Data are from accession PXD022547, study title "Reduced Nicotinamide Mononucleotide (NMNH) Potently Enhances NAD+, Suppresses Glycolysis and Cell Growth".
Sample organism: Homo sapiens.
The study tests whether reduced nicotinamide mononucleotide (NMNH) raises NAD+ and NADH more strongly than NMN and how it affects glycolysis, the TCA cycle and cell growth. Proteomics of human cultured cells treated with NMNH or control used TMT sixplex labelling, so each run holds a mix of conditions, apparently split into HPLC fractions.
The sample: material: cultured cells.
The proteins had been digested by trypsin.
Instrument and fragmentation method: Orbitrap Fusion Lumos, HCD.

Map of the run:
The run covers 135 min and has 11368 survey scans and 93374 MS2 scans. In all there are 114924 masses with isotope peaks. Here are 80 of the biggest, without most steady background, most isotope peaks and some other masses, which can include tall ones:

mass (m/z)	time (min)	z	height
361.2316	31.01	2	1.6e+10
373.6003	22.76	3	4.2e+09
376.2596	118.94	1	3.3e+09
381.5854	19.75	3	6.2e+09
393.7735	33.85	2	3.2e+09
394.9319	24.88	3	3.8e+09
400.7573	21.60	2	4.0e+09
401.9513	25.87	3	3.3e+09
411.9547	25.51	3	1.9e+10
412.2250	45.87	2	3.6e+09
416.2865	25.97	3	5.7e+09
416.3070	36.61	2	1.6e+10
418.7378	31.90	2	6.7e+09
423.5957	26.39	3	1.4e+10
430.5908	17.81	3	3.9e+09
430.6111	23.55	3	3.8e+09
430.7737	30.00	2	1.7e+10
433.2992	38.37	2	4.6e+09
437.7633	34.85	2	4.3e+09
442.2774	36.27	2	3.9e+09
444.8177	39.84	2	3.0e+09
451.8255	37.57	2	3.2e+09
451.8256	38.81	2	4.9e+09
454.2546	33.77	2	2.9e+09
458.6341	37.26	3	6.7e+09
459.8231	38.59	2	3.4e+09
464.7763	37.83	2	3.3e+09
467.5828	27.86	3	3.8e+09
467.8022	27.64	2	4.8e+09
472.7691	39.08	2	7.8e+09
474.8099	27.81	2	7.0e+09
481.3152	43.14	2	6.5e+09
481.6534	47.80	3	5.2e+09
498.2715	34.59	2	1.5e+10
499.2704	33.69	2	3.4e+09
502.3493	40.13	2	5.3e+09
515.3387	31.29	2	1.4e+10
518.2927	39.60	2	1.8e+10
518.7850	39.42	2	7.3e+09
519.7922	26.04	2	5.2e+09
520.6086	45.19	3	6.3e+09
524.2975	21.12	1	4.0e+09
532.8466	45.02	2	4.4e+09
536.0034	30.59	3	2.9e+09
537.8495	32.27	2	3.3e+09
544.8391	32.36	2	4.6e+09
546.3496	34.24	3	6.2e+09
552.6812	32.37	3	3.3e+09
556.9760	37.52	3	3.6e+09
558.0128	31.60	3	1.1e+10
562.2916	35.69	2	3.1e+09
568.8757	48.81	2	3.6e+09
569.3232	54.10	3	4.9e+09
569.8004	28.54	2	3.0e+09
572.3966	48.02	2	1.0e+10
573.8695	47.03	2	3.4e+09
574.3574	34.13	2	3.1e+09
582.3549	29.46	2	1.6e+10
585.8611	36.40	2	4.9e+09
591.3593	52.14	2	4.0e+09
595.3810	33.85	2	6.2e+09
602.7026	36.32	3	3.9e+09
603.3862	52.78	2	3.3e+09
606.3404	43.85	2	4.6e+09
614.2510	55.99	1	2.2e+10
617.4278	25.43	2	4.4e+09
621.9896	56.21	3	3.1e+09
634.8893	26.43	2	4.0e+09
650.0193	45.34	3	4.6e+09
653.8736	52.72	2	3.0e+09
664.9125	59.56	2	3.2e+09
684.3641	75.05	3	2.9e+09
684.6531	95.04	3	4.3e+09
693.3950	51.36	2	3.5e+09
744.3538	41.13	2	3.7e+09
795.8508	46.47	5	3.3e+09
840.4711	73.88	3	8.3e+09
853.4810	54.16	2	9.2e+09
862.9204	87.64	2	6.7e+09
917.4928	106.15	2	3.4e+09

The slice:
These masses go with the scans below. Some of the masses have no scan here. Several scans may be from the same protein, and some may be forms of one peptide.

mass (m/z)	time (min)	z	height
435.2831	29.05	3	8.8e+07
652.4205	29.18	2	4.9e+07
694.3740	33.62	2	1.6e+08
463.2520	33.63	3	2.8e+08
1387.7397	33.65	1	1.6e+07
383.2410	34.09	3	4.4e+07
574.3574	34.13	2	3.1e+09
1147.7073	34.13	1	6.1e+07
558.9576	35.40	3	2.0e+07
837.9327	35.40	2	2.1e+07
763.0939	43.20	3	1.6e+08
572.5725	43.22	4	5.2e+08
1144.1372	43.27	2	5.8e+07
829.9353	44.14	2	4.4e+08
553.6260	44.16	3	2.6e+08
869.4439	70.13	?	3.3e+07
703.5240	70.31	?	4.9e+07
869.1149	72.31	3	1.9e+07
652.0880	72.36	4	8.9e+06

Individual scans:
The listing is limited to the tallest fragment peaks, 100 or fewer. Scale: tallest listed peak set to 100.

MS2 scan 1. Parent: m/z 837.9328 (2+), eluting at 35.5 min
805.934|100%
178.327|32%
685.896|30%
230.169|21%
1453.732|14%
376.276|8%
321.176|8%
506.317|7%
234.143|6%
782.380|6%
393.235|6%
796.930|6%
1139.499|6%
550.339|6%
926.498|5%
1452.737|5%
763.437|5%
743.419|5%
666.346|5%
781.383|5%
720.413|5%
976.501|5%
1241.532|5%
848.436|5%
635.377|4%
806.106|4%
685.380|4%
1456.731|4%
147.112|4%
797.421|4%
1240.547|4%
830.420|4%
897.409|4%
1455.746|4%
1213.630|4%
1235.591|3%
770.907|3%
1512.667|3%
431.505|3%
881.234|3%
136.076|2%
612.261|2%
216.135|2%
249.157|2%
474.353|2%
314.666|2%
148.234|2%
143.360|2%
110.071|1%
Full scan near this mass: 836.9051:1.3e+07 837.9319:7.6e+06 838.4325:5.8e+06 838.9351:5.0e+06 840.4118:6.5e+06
Ions assigned:
m/z 376.276: y1 +K[TMT6plex]
m/z 635.377: y3 +C[Carbamidomethyl]V
m/z 763.437: y4 +Q
m/z 926.498: y5 +Y
m/z 685.896: y7 2+ +SK[TMT6plex]
m/z 743.419: y8 2+ +D
m/z 848.436: b5-CH4SO
m/z 976.501: b6-CH4SO
m/z 1235.591: b8-CH4SO
m/z 805.934: parent-CH4SO 2+
m/z 136.076: immonium Y
m/z 230.169: intact tag
What it could be:
* [Acetyl]-M[Oxidation]DSK[TMT6plex]YQC[Carbamidomethyl]VK[TMT6plex] [99%]
From: Aldo-keto reductase family 1 member C2 (AKR1C2, P52895) (or a close relative)

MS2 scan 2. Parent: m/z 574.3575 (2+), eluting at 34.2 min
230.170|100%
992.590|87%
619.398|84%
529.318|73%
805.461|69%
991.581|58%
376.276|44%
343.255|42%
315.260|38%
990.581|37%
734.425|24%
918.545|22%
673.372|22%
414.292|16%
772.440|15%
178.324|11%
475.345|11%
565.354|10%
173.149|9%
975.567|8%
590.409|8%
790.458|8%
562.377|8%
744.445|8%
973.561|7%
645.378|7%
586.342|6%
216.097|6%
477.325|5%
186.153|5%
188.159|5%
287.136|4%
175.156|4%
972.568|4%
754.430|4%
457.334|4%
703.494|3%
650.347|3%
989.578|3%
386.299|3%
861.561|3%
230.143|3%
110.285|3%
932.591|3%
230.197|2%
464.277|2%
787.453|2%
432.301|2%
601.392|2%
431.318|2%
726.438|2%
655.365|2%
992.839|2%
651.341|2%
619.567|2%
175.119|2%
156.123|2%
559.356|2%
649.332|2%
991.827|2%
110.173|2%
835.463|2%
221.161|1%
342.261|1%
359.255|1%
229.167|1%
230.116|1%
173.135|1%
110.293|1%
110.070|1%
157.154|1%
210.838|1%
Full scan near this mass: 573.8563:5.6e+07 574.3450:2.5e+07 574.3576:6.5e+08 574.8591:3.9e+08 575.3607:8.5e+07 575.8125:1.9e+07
Ions assigned:
m/z 376.276: y1 +K[TMT6plex]
m/z 475.345: y2 +V
m/z 562.377: y3 +S
m/z 619.398: y4 +G
m/z 734.425: y5 +D
m/z 805.461: y6 +A
m/z 343.255: b1 +[TMT6plex]-I
m/z 414.292: b2 +A
m/z 529.318: b3 +D
m/z 586.342: b4 +G
m/z 673.372: b5 +S
m/z 772.440: b6 +V
m/z 457.334: y2-H2O
m/z 601.392: y4-H2O
m/z 787.453: y6-H2O
m/z 655.365: b5-H2O
m/z 754.430: b6-H2O
m/z 315.260: a1
m/z 386.299: a2
m/z 645.378: a5
m/z 744.445: a6
m/z 565.354: parent-H2O 2+
m/z 230.170: intact tag
What it could be:
* [TMT6plex]-IADGSVK[TMT6plex] [99%]
From: Aldo-keto reductase family 1 member C2 (AKR1C2, P52895) (or a close relative)

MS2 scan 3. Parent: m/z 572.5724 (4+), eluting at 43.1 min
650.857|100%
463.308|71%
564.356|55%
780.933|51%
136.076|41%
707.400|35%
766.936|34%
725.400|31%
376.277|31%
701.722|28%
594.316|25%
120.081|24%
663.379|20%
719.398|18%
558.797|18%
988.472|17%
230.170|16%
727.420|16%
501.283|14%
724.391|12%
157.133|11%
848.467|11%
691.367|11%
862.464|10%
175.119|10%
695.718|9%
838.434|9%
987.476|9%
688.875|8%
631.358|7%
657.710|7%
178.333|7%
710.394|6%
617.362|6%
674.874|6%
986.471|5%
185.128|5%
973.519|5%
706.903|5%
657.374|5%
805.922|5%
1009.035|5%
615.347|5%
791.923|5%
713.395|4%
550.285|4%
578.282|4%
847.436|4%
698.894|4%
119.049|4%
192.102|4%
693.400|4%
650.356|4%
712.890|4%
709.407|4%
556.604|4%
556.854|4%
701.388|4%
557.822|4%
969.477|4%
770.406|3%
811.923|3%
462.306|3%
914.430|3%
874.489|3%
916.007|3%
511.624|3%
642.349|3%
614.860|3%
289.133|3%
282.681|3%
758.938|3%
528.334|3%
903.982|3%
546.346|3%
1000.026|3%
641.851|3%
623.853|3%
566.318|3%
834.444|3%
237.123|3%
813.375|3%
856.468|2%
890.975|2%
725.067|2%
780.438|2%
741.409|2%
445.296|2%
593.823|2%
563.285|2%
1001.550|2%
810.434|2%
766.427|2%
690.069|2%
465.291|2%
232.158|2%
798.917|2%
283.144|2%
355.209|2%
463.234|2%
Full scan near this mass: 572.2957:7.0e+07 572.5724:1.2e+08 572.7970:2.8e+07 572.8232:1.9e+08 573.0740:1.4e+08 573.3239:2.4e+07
Ions assigned:
m/z 376.277: y1 +K[TMT6plex]
m/z 463.308: y2 +S
m/z 232.158: y2 2+
m/z 564.356: y3 +T
m/z 282.681: y3 2+
m/z 727.420: y4 +Y
m/z 874.489: y5 +F
m/z 663.379: y13 3+
m/z 701.722: y14 3+ +D
m/z 725.400: y15 3+ +A
m/z 185.128: b2 +IA
m/z 650.857: b10 2+
m/z 707.400: b11 2+ +I
m/z 780.933: b12 2+ +F
m/z 862.464: b13 2+ +Y
m/z 445.296: y2-H2O
m/z 546.346: y3-H2O
m/z 709.407: y4-H2O
m/z 710.394: y4-NH3
m/z 355.209: y4-H2O 2+
m/z 641.851: b10-H2O 2+
m/z 642.349: b10-NH3 2+
m/z 903.982: b14-H2O 2+
m/z 157.133: a2
m/z 120.081: immonium F
m/z 136.076: immonium Y
m/z 230.170: intact tag
What it could be:
* IADGSVK[TMT6plex]REDIFYTSK[TMT6plex] [99%]
From: Aldo-keto reductase family 1 member C2 (AKR1C2, P52895) (or a close relative)

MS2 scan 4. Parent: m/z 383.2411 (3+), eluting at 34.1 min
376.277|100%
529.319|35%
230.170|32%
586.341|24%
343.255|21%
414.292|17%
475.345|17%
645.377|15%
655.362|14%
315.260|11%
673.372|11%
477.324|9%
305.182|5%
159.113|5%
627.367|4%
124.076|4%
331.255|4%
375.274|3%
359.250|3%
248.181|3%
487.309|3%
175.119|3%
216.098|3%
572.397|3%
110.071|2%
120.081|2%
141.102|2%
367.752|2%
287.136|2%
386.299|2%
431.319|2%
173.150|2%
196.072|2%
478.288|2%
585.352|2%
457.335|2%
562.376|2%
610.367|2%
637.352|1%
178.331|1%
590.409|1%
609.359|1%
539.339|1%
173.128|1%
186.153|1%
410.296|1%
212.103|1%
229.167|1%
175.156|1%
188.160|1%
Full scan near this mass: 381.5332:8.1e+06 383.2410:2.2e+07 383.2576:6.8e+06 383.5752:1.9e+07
The same neutral mass as scan 2, in a different charge state and at about the same time. Shared peaks include that scan's b1, b2, b3, b4, b5, y1, y2 and y3.
Ions assigned:
m/z 376.277: y1 +K[TMT6plex]
m/z 475.345: y2 +V
m/z 562.376: y3 +S
m/z 343.255: b1 +[TMT6plex]-I
m/z 414.292: b2 +A
m/z 529.319: b3 +D
m/z 586.341: b4 +G
m/z 673.372: b5 +S
m/z 359.250: y1-NH3
m/z 457.335: y2-H2O
m/z 655.362: b5-H2O
m/z 315.260: a1
m/z 386.299: a2
m/z 645.377: a5
m/z 230.170: intact tag
What it could be:
* [TMT6plex]-IADGSVK[TMT6plex] [98%]
From: Aldo-keto reductase family 1 member C2 (AKR1C2, P52895) (or a close relative)

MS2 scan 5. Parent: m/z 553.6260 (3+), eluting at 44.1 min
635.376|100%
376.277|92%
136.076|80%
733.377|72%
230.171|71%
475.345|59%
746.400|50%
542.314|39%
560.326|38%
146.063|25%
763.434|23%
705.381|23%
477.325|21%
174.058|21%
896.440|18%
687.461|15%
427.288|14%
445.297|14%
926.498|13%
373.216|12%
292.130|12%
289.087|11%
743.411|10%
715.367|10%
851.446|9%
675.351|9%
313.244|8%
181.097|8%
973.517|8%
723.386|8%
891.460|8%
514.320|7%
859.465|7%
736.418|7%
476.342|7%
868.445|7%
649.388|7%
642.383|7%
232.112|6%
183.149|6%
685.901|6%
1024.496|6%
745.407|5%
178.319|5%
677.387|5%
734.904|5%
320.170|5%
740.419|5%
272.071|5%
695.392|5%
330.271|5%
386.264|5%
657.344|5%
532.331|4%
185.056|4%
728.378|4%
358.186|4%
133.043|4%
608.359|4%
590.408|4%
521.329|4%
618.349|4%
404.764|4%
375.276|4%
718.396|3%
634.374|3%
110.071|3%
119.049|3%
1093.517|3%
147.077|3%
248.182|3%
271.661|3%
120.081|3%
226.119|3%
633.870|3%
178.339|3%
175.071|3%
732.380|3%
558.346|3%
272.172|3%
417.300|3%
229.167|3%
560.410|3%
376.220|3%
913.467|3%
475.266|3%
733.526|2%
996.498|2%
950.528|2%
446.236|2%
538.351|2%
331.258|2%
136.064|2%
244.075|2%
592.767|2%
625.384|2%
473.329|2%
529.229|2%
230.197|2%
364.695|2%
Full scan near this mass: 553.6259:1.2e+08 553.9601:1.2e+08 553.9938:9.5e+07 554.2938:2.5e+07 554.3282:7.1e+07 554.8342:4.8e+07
Compared with scan 1, the neutral mass is about 15.99 Da lighter. Recurring here: that scan's y1, y3, y4, y5, y7 2+ and y8 2+.
Ions assigned:
m/z 376.277: y1 +K[TMT6plex]
m/z 475.345: y2 +V
m/z 635.376: y3 +C[Carbamidomethyl]
m/z 763.434: y4 +Q
m/z 926.498: y5 +Y
m/z 642.383: y6 2+ +K[TMT6plex]
m/z 685.901: y7 2+ +S
m/z 743.411: y8 2+ +D
m/z 174.058: b1 +[Acetyl]-M
m/z 289.087: b2 +D
m/z 733.377: b4 +SK[TMT6plex]
m/z 896.440: b5 +Y
m/z 1024.496: b6 +Q
m/z 592.767: b7 2+ +C[Carbamidomethyl]
m/z 618.349: y3-NH3
m/z 633.870: y6-NH3 2+
m/z 677.387: y7-NH3 2+
m/z 734.904: y8-NH3 2+
m/z 715.367: b4-H2O
m/z 358.186: b4-H2O 2+
m/z 146.063: a1
m/z 705.381: a4
m/z 868.445: a5
m/z 996.498: a6
m/z 292.130: int. YQ
m/z 417.300: int. SK[TMT6plex]-CO
m/z 427.288: int. SK[TMT6plex]-H2O
m/z 445.297: int. SK[TMT6plex]
m/z 521.329: int. K[TMT6plex]Y
m/z 542.314: int. DSK[TMT6plex]-H2O
m/z 560.326: int. DSK[TMT6plex]
m/z 608.359: int. SK[TMT6plex]Y
m/z 649.388: int. K[TMT6plex]YQ
m/z 723.386: int. DSK[TMT6plex]Y
m/z 736.418: int. SK[TMT6plex]YQ
m/z 133.043: immonium C(cam)
m/z 136.076: immonium Y
m/z 230.171: intact tag
m/z 634.374: y6-NH3 2+ M+1
What it could be:
* [Acetyl]-MDSK[TMT6plex]YQC[Carbamidomethyl]VK[TMT6plex] [99%]
From: Aldo-keto reductase family 1 member C2 (AKR1C2, P52895) (or a close relative)

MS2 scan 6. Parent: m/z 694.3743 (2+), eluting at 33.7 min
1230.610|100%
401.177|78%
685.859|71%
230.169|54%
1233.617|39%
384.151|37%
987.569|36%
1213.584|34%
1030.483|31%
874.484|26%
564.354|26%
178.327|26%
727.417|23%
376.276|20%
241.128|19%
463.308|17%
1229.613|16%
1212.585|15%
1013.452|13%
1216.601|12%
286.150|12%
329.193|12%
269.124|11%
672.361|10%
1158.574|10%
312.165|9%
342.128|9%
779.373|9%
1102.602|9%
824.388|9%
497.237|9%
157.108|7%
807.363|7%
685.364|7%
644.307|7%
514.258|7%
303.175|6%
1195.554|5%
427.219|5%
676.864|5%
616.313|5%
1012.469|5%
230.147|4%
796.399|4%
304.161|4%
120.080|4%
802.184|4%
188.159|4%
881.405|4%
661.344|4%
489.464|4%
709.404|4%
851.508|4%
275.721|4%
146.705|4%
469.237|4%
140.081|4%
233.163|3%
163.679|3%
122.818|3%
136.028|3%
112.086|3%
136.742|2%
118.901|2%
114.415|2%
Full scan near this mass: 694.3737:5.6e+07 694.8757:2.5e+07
Compared with scan 3, this peptide measures about 899.53 Da lighter. The peaks in common include that scan's y1, y2, y3, y4 and y5.
Ions assigned:
m/z 376.276: y1 +K[TMT6plex]
m/z 463.308: y2 +S
m/z 564.354: y3 +T
m/z 727.417: y4 +Y
m/z 874.484: y5 +F
m/z 987.569: y6 +I
m/z 1102.602: y7 +D
m/z 286.150: b2 +RE
m/z 401.177: b3 +D
m/z 514.258: b4 +I
m/z 824.388: b6 +FY
m/z 1012.469: b8 +TS
m/z 709.404: y4-H2O
m/z 269.124: b2-NH3
m/z 384.151: b3-NH3
m/z 497.237: b4-NH3
m/z 644.307: b5-NH3
m/z 807.363: b6-NH3
m/z 796.399: a6
m/z 685.364: parent-H2O 2+
m/z 685.859: parent-NH3 2+
m/z 112.086: immonium R-NH3
m/z 120.080: immonium F
m/z 230.169: intact tag
What it could be:
* REDIFYTSK[TMT6plex] [99%]
From: Aldo-keto reductase family 1 member C2 (AKR1C2, P52895) (or a close relative)

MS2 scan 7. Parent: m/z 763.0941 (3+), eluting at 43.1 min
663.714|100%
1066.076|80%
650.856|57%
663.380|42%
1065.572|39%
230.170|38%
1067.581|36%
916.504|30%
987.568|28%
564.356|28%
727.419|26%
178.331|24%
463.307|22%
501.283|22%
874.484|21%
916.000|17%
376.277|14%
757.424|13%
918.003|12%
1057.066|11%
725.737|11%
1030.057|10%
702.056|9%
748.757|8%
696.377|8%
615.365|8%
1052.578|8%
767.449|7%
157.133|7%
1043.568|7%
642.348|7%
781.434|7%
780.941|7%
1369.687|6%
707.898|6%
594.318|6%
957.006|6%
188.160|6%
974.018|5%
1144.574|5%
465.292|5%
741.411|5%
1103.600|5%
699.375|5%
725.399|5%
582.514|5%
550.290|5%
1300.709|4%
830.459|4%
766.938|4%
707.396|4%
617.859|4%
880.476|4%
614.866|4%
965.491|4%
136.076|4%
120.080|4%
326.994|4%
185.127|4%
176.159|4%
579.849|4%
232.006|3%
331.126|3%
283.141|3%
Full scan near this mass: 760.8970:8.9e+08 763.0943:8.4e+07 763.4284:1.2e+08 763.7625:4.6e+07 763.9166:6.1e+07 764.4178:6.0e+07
Same neutral mass as scan 3, at another charge and at about the same time. The peaks in common include scan 3's b12 2+, y1, y2, y3, y4, y5, y13 3+ and y15 3+.
Ions assigned:
m/z 376.277: y1 +K[TMT6plex]
m/z 463.307: y2 +S
m/z 564.356: y3 +T
m/z 727.419: y4 +Y
m/z 874.484: y5 +F
m/z 987.568: y6 +I
m/z 663.380: y13 3+
m/z 725.399: y15 3+ +AD
m/z 185.127: b2 +IA
m/z 1300.709: b10
m/z 650.856: b10 2+
m/z 707.396: b11 2+ +I
m/z 780.941: b12 2+ +F
m/z 1043.568: y14-NH3 2+
m/z 642.348: b10-NH3 2+
m/z 157.133: a2
m/z 757.424: parent-NH3 3+
m/z 331.126: int. ADGS
m/z 120.080: immonium F
m/z 136.076: immonium Y
m/z 230.170: intact tag
m/z 707.898: b11 2+ M+1
m/z 725.737: y15 3+ M+1
What it could be:
* IADGSVK[TMT6plex]REDIFYTSK[TMT6plex] [90%]
From: Aldo-keto reductase family 1 member C2 (AKR1C2, P52895) (or a close relative)

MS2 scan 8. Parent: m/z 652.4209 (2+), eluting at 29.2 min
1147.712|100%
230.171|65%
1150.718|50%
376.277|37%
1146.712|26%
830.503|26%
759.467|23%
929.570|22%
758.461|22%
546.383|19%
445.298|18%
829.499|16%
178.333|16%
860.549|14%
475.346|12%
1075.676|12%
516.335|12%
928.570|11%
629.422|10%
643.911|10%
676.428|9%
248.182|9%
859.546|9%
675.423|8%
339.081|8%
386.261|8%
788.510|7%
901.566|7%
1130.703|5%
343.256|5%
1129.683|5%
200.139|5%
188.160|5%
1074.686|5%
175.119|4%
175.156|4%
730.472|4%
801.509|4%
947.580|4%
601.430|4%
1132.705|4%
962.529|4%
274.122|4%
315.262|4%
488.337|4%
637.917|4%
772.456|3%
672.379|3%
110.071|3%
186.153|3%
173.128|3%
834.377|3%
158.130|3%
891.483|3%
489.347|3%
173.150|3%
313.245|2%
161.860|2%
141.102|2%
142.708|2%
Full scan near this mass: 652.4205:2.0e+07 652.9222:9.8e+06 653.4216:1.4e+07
Ions assigned:
m/z 376.277: y1 +K[TMT6plex]
m/z 475.346: y2 +V
m/z 546.383: y3 +A
m/z 675.423: y4 +E
m/z 788.510: y5 +L
m/z 859.546: y6 +A
m/z 445.298: b2 +SK[TMT6plex]
m/z 516.335: b3 +A
m/z 629.422: b4 +L
m/z 758.461: b5 +E
m/z 829.499: b6 +A
m/z 928.570: b7 +V
m/z 488.337: a3
m/z 730.472: a5
m/z 801.509: a6
m/z 643.911: parent-NH3 2+
m/z 230.171: intact tag
What it could be:
* SK[TMT6plex]ALEAVK[TMT6plex] [99%]
From: Aldo-keto reductase family 1 member C2 (AKR1C2, P52895)

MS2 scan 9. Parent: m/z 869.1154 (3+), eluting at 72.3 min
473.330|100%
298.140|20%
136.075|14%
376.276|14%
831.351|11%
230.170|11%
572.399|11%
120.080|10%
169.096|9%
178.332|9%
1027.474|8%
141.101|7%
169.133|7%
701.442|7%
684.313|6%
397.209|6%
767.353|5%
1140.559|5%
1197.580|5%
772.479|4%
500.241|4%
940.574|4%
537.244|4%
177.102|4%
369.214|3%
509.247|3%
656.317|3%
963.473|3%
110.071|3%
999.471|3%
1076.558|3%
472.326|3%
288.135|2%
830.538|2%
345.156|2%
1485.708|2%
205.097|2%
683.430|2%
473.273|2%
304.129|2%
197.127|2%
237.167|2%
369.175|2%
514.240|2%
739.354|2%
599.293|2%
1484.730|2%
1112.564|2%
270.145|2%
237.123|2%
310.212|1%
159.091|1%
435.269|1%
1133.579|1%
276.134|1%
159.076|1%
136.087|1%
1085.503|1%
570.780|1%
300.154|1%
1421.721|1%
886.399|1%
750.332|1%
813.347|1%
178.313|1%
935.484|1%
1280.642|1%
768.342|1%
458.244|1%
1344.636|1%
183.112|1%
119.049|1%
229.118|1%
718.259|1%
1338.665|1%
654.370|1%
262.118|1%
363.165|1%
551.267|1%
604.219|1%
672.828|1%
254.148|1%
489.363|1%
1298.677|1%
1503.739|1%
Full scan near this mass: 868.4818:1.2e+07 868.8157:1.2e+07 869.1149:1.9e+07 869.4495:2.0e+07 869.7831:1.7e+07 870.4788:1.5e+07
Ions assigned:
m/z 376.276: y1 +K[TMT6plex]
m/z 473.330: y2 +P
m/z 237.167: y2 2+
m/z 572.399: y3 +V
m/z 701.442: y4 +E
m/z 772.479: y5 +A
m/z 435.269: y6 2+ +P
m/z 940.574: y7 +A
m/z 537.244: b5
m/z 684.313: b6 +F
m/z 831.351: b7 +M[Oxidation]
m/z 1027.474: b9 +PV
m/z 514.240: b9 2+
m/z 1140.559: b10 +L
m/z 570.780: b10 2+
m/z 1197.580: b11 +G
m/z 599.293: b11 2+
m/z 1344.636: b12 +F
m/z 672.828: b12 2+
m/z 683.430: y4-H2O
m/z 767.353: b7-CH4SO
m/z 813.347: b7-H2O
m/z 963.473: b9-CH4SO
m/z 1076.558: b10-CH4SO
m/z 1133.579: b11-CH4SO
m/z 1280.642: b12-CH4SO
m/z 1485.708: b14-NH3
m/z 509.247: a5
m/z 656.317: a6
m/z 999.471: a9
m/z 1112.564: a10
m/z 141.101: int. AP-CO
m/z 159.076: int. GT
m/z 169.096: int. AP
m/z 169.133: int. PV-CO
m/z 177.102: int. GF-CO
m/z 197.127: int. PV
m/z 205.097: int. GF
m/z 229.118: int. EV
m/z 262.118: int. GFG
m/z 298.140: int. PAE
m/z 310.212: int. PVL
m/z 397.209: int. PAEV
m/z 110.071: immonium H
m/z 120.080: immonium F
m/z 136.075: immonium Y
m/z 230.170: intact tag
What it could be:
* LNDGHFM[Oxidation]PVLGFGTYAPAEVPK[TMT6plex] [99%]
From: Aldo-keto reductase family 1 member C2 (AKR1C2, P52895) (or a close relative)

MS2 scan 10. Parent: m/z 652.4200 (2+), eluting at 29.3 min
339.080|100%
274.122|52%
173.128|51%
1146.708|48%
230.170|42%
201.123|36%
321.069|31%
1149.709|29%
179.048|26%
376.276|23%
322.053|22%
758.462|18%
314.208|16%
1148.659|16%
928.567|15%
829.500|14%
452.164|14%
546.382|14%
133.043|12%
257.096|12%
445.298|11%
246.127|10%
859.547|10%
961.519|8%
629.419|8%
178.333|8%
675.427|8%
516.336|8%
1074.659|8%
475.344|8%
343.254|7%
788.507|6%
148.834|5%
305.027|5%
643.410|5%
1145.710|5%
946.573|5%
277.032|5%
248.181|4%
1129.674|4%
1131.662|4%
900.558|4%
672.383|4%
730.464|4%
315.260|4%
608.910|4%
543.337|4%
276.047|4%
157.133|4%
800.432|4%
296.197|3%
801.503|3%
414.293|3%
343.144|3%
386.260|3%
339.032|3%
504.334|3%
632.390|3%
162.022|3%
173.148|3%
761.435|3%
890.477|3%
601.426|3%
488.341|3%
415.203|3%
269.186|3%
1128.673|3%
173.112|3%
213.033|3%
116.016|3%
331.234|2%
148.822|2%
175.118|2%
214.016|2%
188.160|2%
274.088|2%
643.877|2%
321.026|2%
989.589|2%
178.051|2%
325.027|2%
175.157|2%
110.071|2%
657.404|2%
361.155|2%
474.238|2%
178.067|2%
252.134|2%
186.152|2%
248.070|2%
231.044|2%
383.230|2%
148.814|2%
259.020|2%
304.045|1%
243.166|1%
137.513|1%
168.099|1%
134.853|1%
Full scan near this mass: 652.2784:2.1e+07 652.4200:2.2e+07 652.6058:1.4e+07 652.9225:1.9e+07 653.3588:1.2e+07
Same precursor as scan 8 and at about the same time. Recurring here: that scan's b6, b7, y1, y2, y3, y4, y5 and y6.
Ions assigned:
m/z 376.276: y1 +K[TMT6plex]
m/z 475.344: y2 +V
m/z 546.382: y3 +A
m/z 675.427: y4 +E
m/z 788.507: y5 +L
m/z 859.547: y6 +A
m/z 608.910: y7 2+ +K[TMT6plex]
m/z 445.298: b2 +SK[TMT6plex]
m/z 516.336: b3 +A
m/z 629.419: b4 +L
m/z 758.462: b5 +E
m/z 829.500: b6 +A
m/z 928.567: b7 +V
m/z 488.341: a3
m/z 601.426: a4
m/z 730.464: a5
m/z 801.503: a6
m/z 230.170: intact tag
What it could be:
* SK[TMT6plex]ALEAVK[TMT6plex] [99%]
From: Aldo-keto reductase family 1 member C2 (AKR1C2, P52895)

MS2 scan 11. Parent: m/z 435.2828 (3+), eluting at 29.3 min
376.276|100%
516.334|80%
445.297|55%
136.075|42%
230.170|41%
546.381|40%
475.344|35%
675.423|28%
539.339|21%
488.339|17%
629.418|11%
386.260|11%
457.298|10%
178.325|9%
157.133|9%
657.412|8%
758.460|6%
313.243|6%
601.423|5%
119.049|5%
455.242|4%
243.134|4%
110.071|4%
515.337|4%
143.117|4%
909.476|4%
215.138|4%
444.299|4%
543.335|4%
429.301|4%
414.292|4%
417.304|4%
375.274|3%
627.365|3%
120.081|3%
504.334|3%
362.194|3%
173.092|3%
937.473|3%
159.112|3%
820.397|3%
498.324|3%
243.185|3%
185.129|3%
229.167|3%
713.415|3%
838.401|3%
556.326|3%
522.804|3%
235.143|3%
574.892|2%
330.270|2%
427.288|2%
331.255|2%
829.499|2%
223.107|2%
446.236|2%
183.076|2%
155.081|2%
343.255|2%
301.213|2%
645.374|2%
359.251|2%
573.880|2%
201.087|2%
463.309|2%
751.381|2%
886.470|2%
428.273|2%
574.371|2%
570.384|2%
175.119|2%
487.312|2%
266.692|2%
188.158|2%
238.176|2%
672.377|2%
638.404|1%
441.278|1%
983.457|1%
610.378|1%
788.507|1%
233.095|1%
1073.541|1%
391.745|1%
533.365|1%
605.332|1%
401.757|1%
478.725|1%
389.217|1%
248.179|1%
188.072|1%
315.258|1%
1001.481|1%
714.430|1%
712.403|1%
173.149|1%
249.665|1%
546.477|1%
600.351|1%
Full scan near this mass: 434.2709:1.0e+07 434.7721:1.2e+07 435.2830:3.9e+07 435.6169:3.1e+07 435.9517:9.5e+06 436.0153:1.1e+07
Same neutral mass as scan 8, at another charge and at about the same time. The peaks in common include scan 8's b4, b5, b6, y1, y2, y3, y4 and y5.
Ions assigned:
m/z 376.276: y1 +K[TMT6plex]
m/z 475.344: y2 +V
m/z 238.176: y2 2+
m/z 546.381: y3 +A
m/z 675.423: y4 +E
m/z 788.507: y5 +L
m/z 445.297: b2 +SK[TMT6plex]
m/z 516.334: b3 +A
m/z 629.418: b4 +L
m/z 758.460: b5 +E
m/z 829.499: b6 +A
m/z 359.251: y1-NH3
m/z 657.412: y4-H2O
m/z 427.288: b2-H2O
m/z 428.273: b2-NH3
m/z 498.324: b3-H2O
m/z 249.665: b3-H2O 2+
m/z 417.304: a2
m/z 488.339: a3
m/z 601.423: a4
m/z 157.133: int. AL-CO
m/z 173.092: int. EA-CO
m/z 183.076: int. EA-H2O
m/z 185.129: int. AL
m/z 201.087: int. EA
m/z 215.138: int. LE-CO
m/z 243.134: int. LE
m/z 429.301: int. K[TMT6plex]A
m/z 230.170: intact tag
What it could be:
* SK[TMT6plex]ALEAVK[TMT6plex] [99%]
From: Aldo-keto reductase family 1 member C2 (AKR1C2, P52895)

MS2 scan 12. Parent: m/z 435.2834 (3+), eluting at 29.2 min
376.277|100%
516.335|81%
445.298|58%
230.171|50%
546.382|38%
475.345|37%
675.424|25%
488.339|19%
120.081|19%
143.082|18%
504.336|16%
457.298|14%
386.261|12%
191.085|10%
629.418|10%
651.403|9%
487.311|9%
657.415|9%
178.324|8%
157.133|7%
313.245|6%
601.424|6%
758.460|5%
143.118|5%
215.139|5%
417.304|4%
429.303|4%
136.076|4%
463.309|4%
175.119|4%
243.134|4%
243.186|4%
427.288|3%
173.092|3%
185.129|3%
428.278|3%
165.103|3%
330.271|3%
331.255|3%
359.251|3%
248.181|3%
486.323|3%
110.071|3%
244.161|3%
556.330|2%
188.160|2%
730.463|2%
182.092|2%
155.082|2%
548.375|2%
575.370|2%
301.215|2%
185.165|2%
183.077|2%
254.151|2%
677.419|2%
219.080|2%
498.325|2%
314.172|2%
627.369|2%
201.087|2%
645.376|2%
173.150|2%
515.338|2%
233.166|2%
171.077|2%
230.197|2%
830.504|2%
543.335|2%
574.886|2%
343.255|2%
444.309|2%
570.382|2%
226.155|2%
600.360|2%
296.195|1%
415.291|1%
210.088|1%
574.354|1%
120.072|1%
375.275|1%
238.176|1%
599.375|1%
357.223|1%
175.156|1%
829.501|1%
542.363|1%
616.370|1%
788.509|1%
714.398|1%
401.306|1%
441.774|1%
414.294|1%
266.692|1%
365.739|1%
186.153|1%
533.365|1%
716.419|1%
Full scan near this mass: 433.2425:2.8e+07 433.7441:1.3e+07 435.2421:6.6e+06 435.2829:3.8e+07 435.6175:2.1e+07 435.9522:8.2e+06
The same neutral mass as scan 8, in a different charge state and at about the same time. Recurring here: scan 8's b4, b5, b6, y1, y2, y3, y4 and y5.
Ions assigned:
m/z 376.277: y1 +K[TMT6plex]
m/z 475.345: y2 +V
m/z 238.176: y2 2+
m/z 546.382: y3 +A
m/z 675.424: y4 +E
m/z 788.509: y5 +L
m/z 445.298: b2 +SK[TMT6plex]
m/z 516.335: b3 +A
m/z 629.418: b4 +L
m/z 758.460: b5 +E
m/z 829.501: b6 +A
m/z 359.251: y1-NH3
m/z 657.415: y4-H2O
m/z 427.288: b2-H2O
m/z 498.325: b3-H2O
m/z 417.304: a2
m/z 488.339: a3
m/z 601.424: a4
m/z 730.463: a5
m/z 157.133: int. AL-CO
m/z 173.092: int. EA-CO
m/z 183.077: int. EA-H2O
m/z 185.129: int. AL
m/z 201.087: int. EA
m/z 215.139: int. LE-CO
m/z 243.134: int. LE
m/z 314.172: int. ALE
m/z 401.306: int. K[TMT6plex]A-CO
m/z 429.303: int. K[TMT6plex]A
m/z 230.171: intact tag
What it could be:
* SK[TMT6plex]ALEAVK[TMT6plex] [99%]
From: Aldo-keto reductase family 1 member C2 (AKR1C2, P52895)

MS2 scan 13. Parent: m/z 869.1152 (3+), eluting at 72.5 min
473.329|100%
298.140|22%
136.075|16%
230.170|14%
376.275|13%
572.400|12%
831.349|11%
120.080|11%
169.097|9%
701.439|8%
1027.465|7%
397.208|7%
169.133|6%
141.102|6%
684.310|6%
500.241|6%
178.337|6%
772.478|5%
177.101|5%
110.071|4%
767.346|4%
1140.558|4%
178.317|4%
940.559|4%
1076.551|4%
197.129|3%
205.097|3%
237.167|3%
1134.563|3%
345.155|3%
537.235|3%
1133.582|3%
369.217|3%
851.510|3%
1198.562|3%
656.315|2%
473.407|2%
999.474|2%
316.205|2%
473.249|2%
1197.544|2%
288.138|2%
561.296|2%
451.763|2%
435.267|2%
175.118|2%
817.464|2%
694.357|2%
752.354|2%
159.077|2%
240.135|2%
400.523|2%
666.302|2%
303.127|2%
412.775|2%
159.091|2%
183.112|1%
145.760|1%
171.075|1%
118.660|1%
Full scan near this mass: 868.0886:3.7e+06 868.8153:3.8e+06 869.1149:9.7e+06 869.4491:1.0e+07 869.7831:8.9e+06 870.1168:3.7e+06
The same precursor as scan 9 and at about the same time. Shared peaks include that scan's y1, y2, y2 2+, y3, y4, y5, y6 2+ and y7.
Ions assigned:
m/z 376.275: y1 +K[TMT6plex]
m/z 473.329: y2 +P
m/z 237.167: y2 2+
m/z 572.400: y3 +V
m/z 701.439: y4 +E
m/z 772.478: y5 +A
m/z 435.267: y6 2+ +P
m/z 940.559: y7 +A
m/z 537.235: b5
m/z 684.310: b6 +F
m/z 831.349: b7 +M[Oxidation]
m/z 1027.465: b9 +PV
m/z 1140.558: b10 +L
m/z 851.510: y6-H2O
m/z 666.302: b6-H2O
m/z 767.346: b7-CH4SO
m/z 1076.551: b10-CH4SO
m/z 656.315: a6
m/z 999.474: a9
m/z 141.102: int. AP-CO
m/z 159.077: int. GT
m/z 169.097: int. AP
m/z 169.133: int. PV-CO
m/z 177.101: int. GF-CO
m/z 197.129: int. PV
m/z 205.097: int. GF
m/z 240.135: int. APA
m/z 298.140: int. PAE
m/z 397.208: int. PAEV
m/z 110.071: immonium H
m/z 120.080: immonium F
m/z 136.075: immonium Y
m/z 230.170: intact tag
What it could be:
* LNDGHFM[Oxidation]PVLGFGTYAPAEVPK[TMT6plex] [99%]
From: Aldo-keto reductase family 1 member C2 (AKR1C2, P52895) (or a close relative)

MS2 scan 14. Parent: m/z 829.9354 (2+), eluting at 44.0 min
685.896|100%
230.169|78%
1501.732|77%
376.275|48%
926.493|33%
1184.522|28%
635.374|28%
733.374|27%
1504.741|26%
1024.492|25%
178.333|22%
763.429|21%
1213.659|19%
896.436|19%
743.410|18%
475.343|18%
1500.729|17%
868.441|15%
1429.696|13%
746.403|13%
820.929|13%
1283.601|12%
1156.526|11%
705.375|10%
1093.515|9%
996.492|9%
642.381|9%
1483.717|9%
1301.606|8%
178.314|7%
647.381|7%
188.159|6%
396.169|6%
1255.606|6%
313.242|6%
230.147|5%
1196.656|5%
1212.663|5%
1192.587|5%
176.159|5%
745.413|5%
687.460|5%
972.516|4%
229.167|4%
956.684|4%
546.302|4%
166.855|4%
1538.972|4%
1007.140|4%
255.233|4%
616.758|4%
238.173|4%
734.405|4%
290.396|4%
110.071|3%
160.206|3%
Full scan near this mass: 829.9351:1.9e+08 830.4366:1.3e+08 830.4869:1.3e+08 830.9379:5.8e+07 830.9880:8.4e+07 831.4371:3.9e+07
Same neutral mass as scan 5, at another charge and at about the same time. Shared peaks include scan 5's y1, y2, y3, y4, y5, y6 2+, y7 2+ and y8 2+.
Ions assigned:
m/z 376.275: y1 +K[TMT6plex]
m/z 475.343: y2 +V
m/z 635.374: y3 +C[Carbamidomethyl]
m/z 763.429: y4 +Q
m/z 926.493: y5 +Y
m/z 642.381: y6 2+ +K[TMT6plex]
m/z 685.896: y7 2+ +S
m/z 743.410: y8 2+ +D
m/z 733.374: b4
m/z 896.436: b5 +Y
m/z 1024.492: b6 +Q
m/z 1184.522: b7 +C[Carbamidomethyl]
m/z 1283.601: b8 +V
m/z 746.403: y4-NH3
m/z 734.405: y8-H2O 2+
m/z 705.375: a4
m/z 868.441: a5
m/z 1156.526: a7
m/z 1255.606: a8
m/z 820.929: parent-H2O 2+
m/z 230.169: intact tag
What it could be:
* [Acetyl]-MDSK[TMT6plex]YQC[Carbamidomethyl]VK[TMT6plex] [99%]
From: Aldo-keto reductase family 1 member C2 (AKR1C2, P52895) (or a close relative)

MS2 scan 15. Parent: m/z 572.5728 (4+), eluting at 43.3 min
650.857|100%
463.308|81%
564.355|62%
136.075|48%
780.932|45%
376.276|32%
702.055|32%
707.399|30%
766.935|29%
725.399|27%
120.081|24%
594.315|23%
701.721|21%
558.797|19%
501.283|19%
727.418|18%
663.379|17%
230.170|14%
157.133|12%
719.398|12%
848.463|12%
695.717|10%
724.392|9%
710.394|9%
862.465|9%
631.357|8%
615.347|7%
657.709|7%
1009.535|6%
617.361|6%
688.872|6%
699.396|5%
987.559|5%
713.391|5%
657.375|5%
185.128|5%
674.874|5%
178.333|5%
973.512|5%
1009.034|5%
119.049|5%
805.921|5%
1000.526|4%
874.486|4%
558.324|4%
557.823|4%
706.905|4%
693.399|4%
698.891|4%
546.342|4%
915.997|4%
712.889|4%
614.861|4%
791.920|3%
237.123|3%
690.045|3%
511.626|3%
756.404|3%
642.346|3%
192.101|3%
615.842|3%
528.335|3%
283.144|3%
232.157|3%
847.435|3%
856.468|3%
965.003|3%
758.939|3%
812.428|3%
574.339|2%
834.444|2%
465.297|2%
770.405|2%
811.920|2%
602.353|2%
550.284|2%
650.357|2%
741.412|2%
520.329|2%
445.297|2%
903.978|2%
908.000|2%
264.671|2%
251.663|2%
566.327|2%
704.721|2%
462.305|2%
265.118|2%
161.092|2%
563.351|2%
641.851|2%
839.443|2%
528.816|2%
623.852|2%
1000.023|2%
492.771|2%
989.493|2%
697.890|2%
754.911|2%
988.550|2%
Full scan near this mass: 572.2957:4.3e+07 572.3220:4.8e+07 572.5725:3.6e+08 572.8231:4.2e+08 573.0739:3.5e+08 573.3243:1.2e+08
The same precursor as scan 3 and at about the same time. Recurring here: that scan's y2, y2 2+, y3, y4, y5, y13 3+, y14 3+ and y15 3+.
Ions assigned:
m/z 376.276: y1 +K[TMT6plex]
m/z 463.308: y2 +S
m/z 232.157: y2 2+
m/z 564.355: y3 +T
m/z 727.418: y4 +Y
m/z 874.486: y5 +F
m/z 663.379: y13 3+
m/z 701.721: y14 3+ +D
m/z 725.399: y15 3+ +A
m/z 185.128: b2 +IA
m/z 528.816: b8 2+
m/z 650.857: b10 2+ +ED
m/z 707.399: b11 2+ +I
m/z 780.932: b12 2+ +F
m/z 862.465: b13 2+ +Y
m/z 445.297: y2-H2O
m/z 546.342: y3-H2O
m/z 710.394: y4-NH3
m/z 856.468: y5-H2O
m/z 641.851: b10-H2O 2+
m/z 642.346: b10-NH3 2+
m/z 698.891: b11-NH3 2+
m/z 903.978: b14-H2O 2+
m/z 157.133: a2
m/z 237.123: int. YT-CO
m/z 265.118: int. YT
m/z 120.081: immonium F
m/z 136.075: immonium Y
m/z 230.170: intact tag
m/z 699.396: b11-NH3 2+ M+1
m/z 702.055: y14 3+ M+1
What it could be:
* IADGSVK[TMT6plex]REDIFYTSK[TMT6plex] [99%]
From: Aldo-keto reductase family 1 member C2 (AKR1C2, P52895) (or a close relative)

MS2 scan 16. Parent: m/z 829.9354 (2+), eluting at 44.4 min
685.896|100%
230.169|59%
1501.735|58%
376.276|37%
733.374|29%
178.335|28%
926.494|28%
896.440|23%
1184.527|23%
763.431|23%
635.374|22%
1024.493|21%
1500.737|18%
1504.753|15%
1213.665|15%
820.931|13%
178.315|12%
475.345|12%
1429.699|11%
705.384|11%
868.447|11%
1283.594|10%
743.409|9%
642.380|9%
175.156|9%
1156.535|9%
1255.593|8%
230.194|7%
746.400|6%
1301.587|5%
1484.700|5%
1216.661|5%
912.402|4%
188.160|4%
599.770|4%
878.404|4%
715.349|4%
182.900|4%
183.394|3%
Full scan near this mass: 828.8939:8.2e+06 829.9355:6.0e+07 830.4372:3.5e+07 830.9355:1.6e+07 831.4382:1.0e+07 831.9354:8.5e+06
The same precursor as scan 14 and at about the same time. Recurring here: scan 14's y1, y2, y3, y4, y5, y6 2+, y7 2+ and y8 2+.
Ions assigned:
m/z 376.276: y1 +K[TMT6plex]
m/z 475.345: y2 +V
m/z 635.374: y3 +C[Carbamidomethyl]
m/z 763.431: y4 +Q
m/z 926.494: y5 +Y
m/z 642.380: y6 2+ +K[TMT6plex]
m/z 685.896: y7 2+ +S
m/z 743.409: y8 2+ +D
m/z 733.374: b4
m/z 896.440: b5 +Y
m/z 1024.493: b6 +Q
m/z 1184.527: b7 +C[Carbamidomethyl]
m/z 1283.594: b8 +V
m/z 746.400: y4-NH3
m/z 705.384: a4
m/z 868.447: a5
m/z 1156.535: a7
m/z 1255.593: a8
m/z 820.931: parent-H2O 2+
m/z 230.169: intact tag
What it could be:
* [Acetyl]-MDSK[TMT6plex]YQC[Carbamidomethyl]VK[TMT6plex] [99%]
From: Aldo-keto reductase family 1 member C2 (AKR1C2, P52895) (or a close relative)

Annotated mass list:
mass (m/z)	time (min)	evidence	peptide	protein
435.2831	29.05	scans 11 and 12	SK[TMT6plex]ALEAVK[TMT6plex]	AKR1C2
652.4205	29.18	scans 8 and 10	SK[TMT6plex]ALEAVK[TMT6plex]	AKR1C2
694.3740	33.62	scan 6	REDIFYTSK[TMT6plex]	AKR1C2 (or a close relative)
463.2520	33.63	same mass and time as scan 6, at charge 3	REDIFYTSK[TMT6plex]	AKR1C2 (or a close relative)
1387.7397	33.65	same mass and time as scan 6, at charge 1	REDIFYTSK[TMT6plex]	AKR1C2 (or a close relative)
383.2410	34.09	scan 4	[TMT6plex]-IADGSVK[TMT6plex]	AKR1C2 (or a close relative)
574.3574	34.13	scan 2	[TMT6plex]-IADGSVK[TMT6plex]	AKR1C2 (or a close relative)
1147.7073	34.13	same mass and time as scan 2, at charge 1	[TMT6plex]-IADGSVK[TMT6plex]	AKR1C2 (or a close relative)
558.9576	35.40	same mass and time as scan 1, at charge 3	[Acetyl]-M[Oxidation]DSK[TMT6plex]YQC[Carbamidomethyl]VK[TMT6plex]	AKR1C2 (or a close relative)
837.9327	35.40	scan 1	[Acetyl]-M[Oxidation]DSK[TMT6plex]YQC[Carbamidomethyl]VK[TMT6plex]	AKR1C2 (or a close relative)
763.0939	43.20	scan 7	IADGSVK[TMT6plex]REDIFYTSK[TMT6plex]	AKR1C2 (or a close relative)
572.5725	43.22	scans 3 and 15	IADGSVK[TMT6plex]REDIFYTSK[TMT6plex]	AKR1C2 (or a close relative)
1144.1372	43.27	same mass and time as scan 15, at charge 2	IADGSVK[TMT6plex]REDIFYTSK[TMT6plex]	AKR1C2 (or a close relative)
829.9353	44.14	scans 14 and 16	[Acetyl]-MDSK[TMT6plex]YQC[Carbamidomethyl]VK[TMT6plex]	AKR1C2 (or a close relative)
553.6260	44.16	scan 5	[Acetyl]-MDSK[TMT6plex]YQC[Carbamidomethyl]VK[TMT6plex]	AKR1C2 (or a close relative)
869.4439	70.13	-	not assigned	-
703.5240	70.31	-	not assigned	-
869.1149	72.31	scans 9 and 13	LNDGHFM[Oxidation]PVLGFGTYAPAEVPK[TMT6plex]	AKR1C2 (or a close relative)
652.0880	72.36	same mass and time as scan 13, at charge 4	LNDGHFM[Oxidation]PVLGFGTYAPAEVPK[TMT6plex]	AKR1C2 (or a close relative)

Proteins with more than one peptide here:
- Scans 1, 2, 3, 4, 5, 6, 7, 8, 9, 10, 11, 12, 13, 14, 15 and 16: 6 peptides of Aldo-keto reductase family 1 member C2 (AKR1C2, P52895). These scans cover residues 1-39 and 69-84 of its 323 residues. 5 of the peptides could also come from a close relative.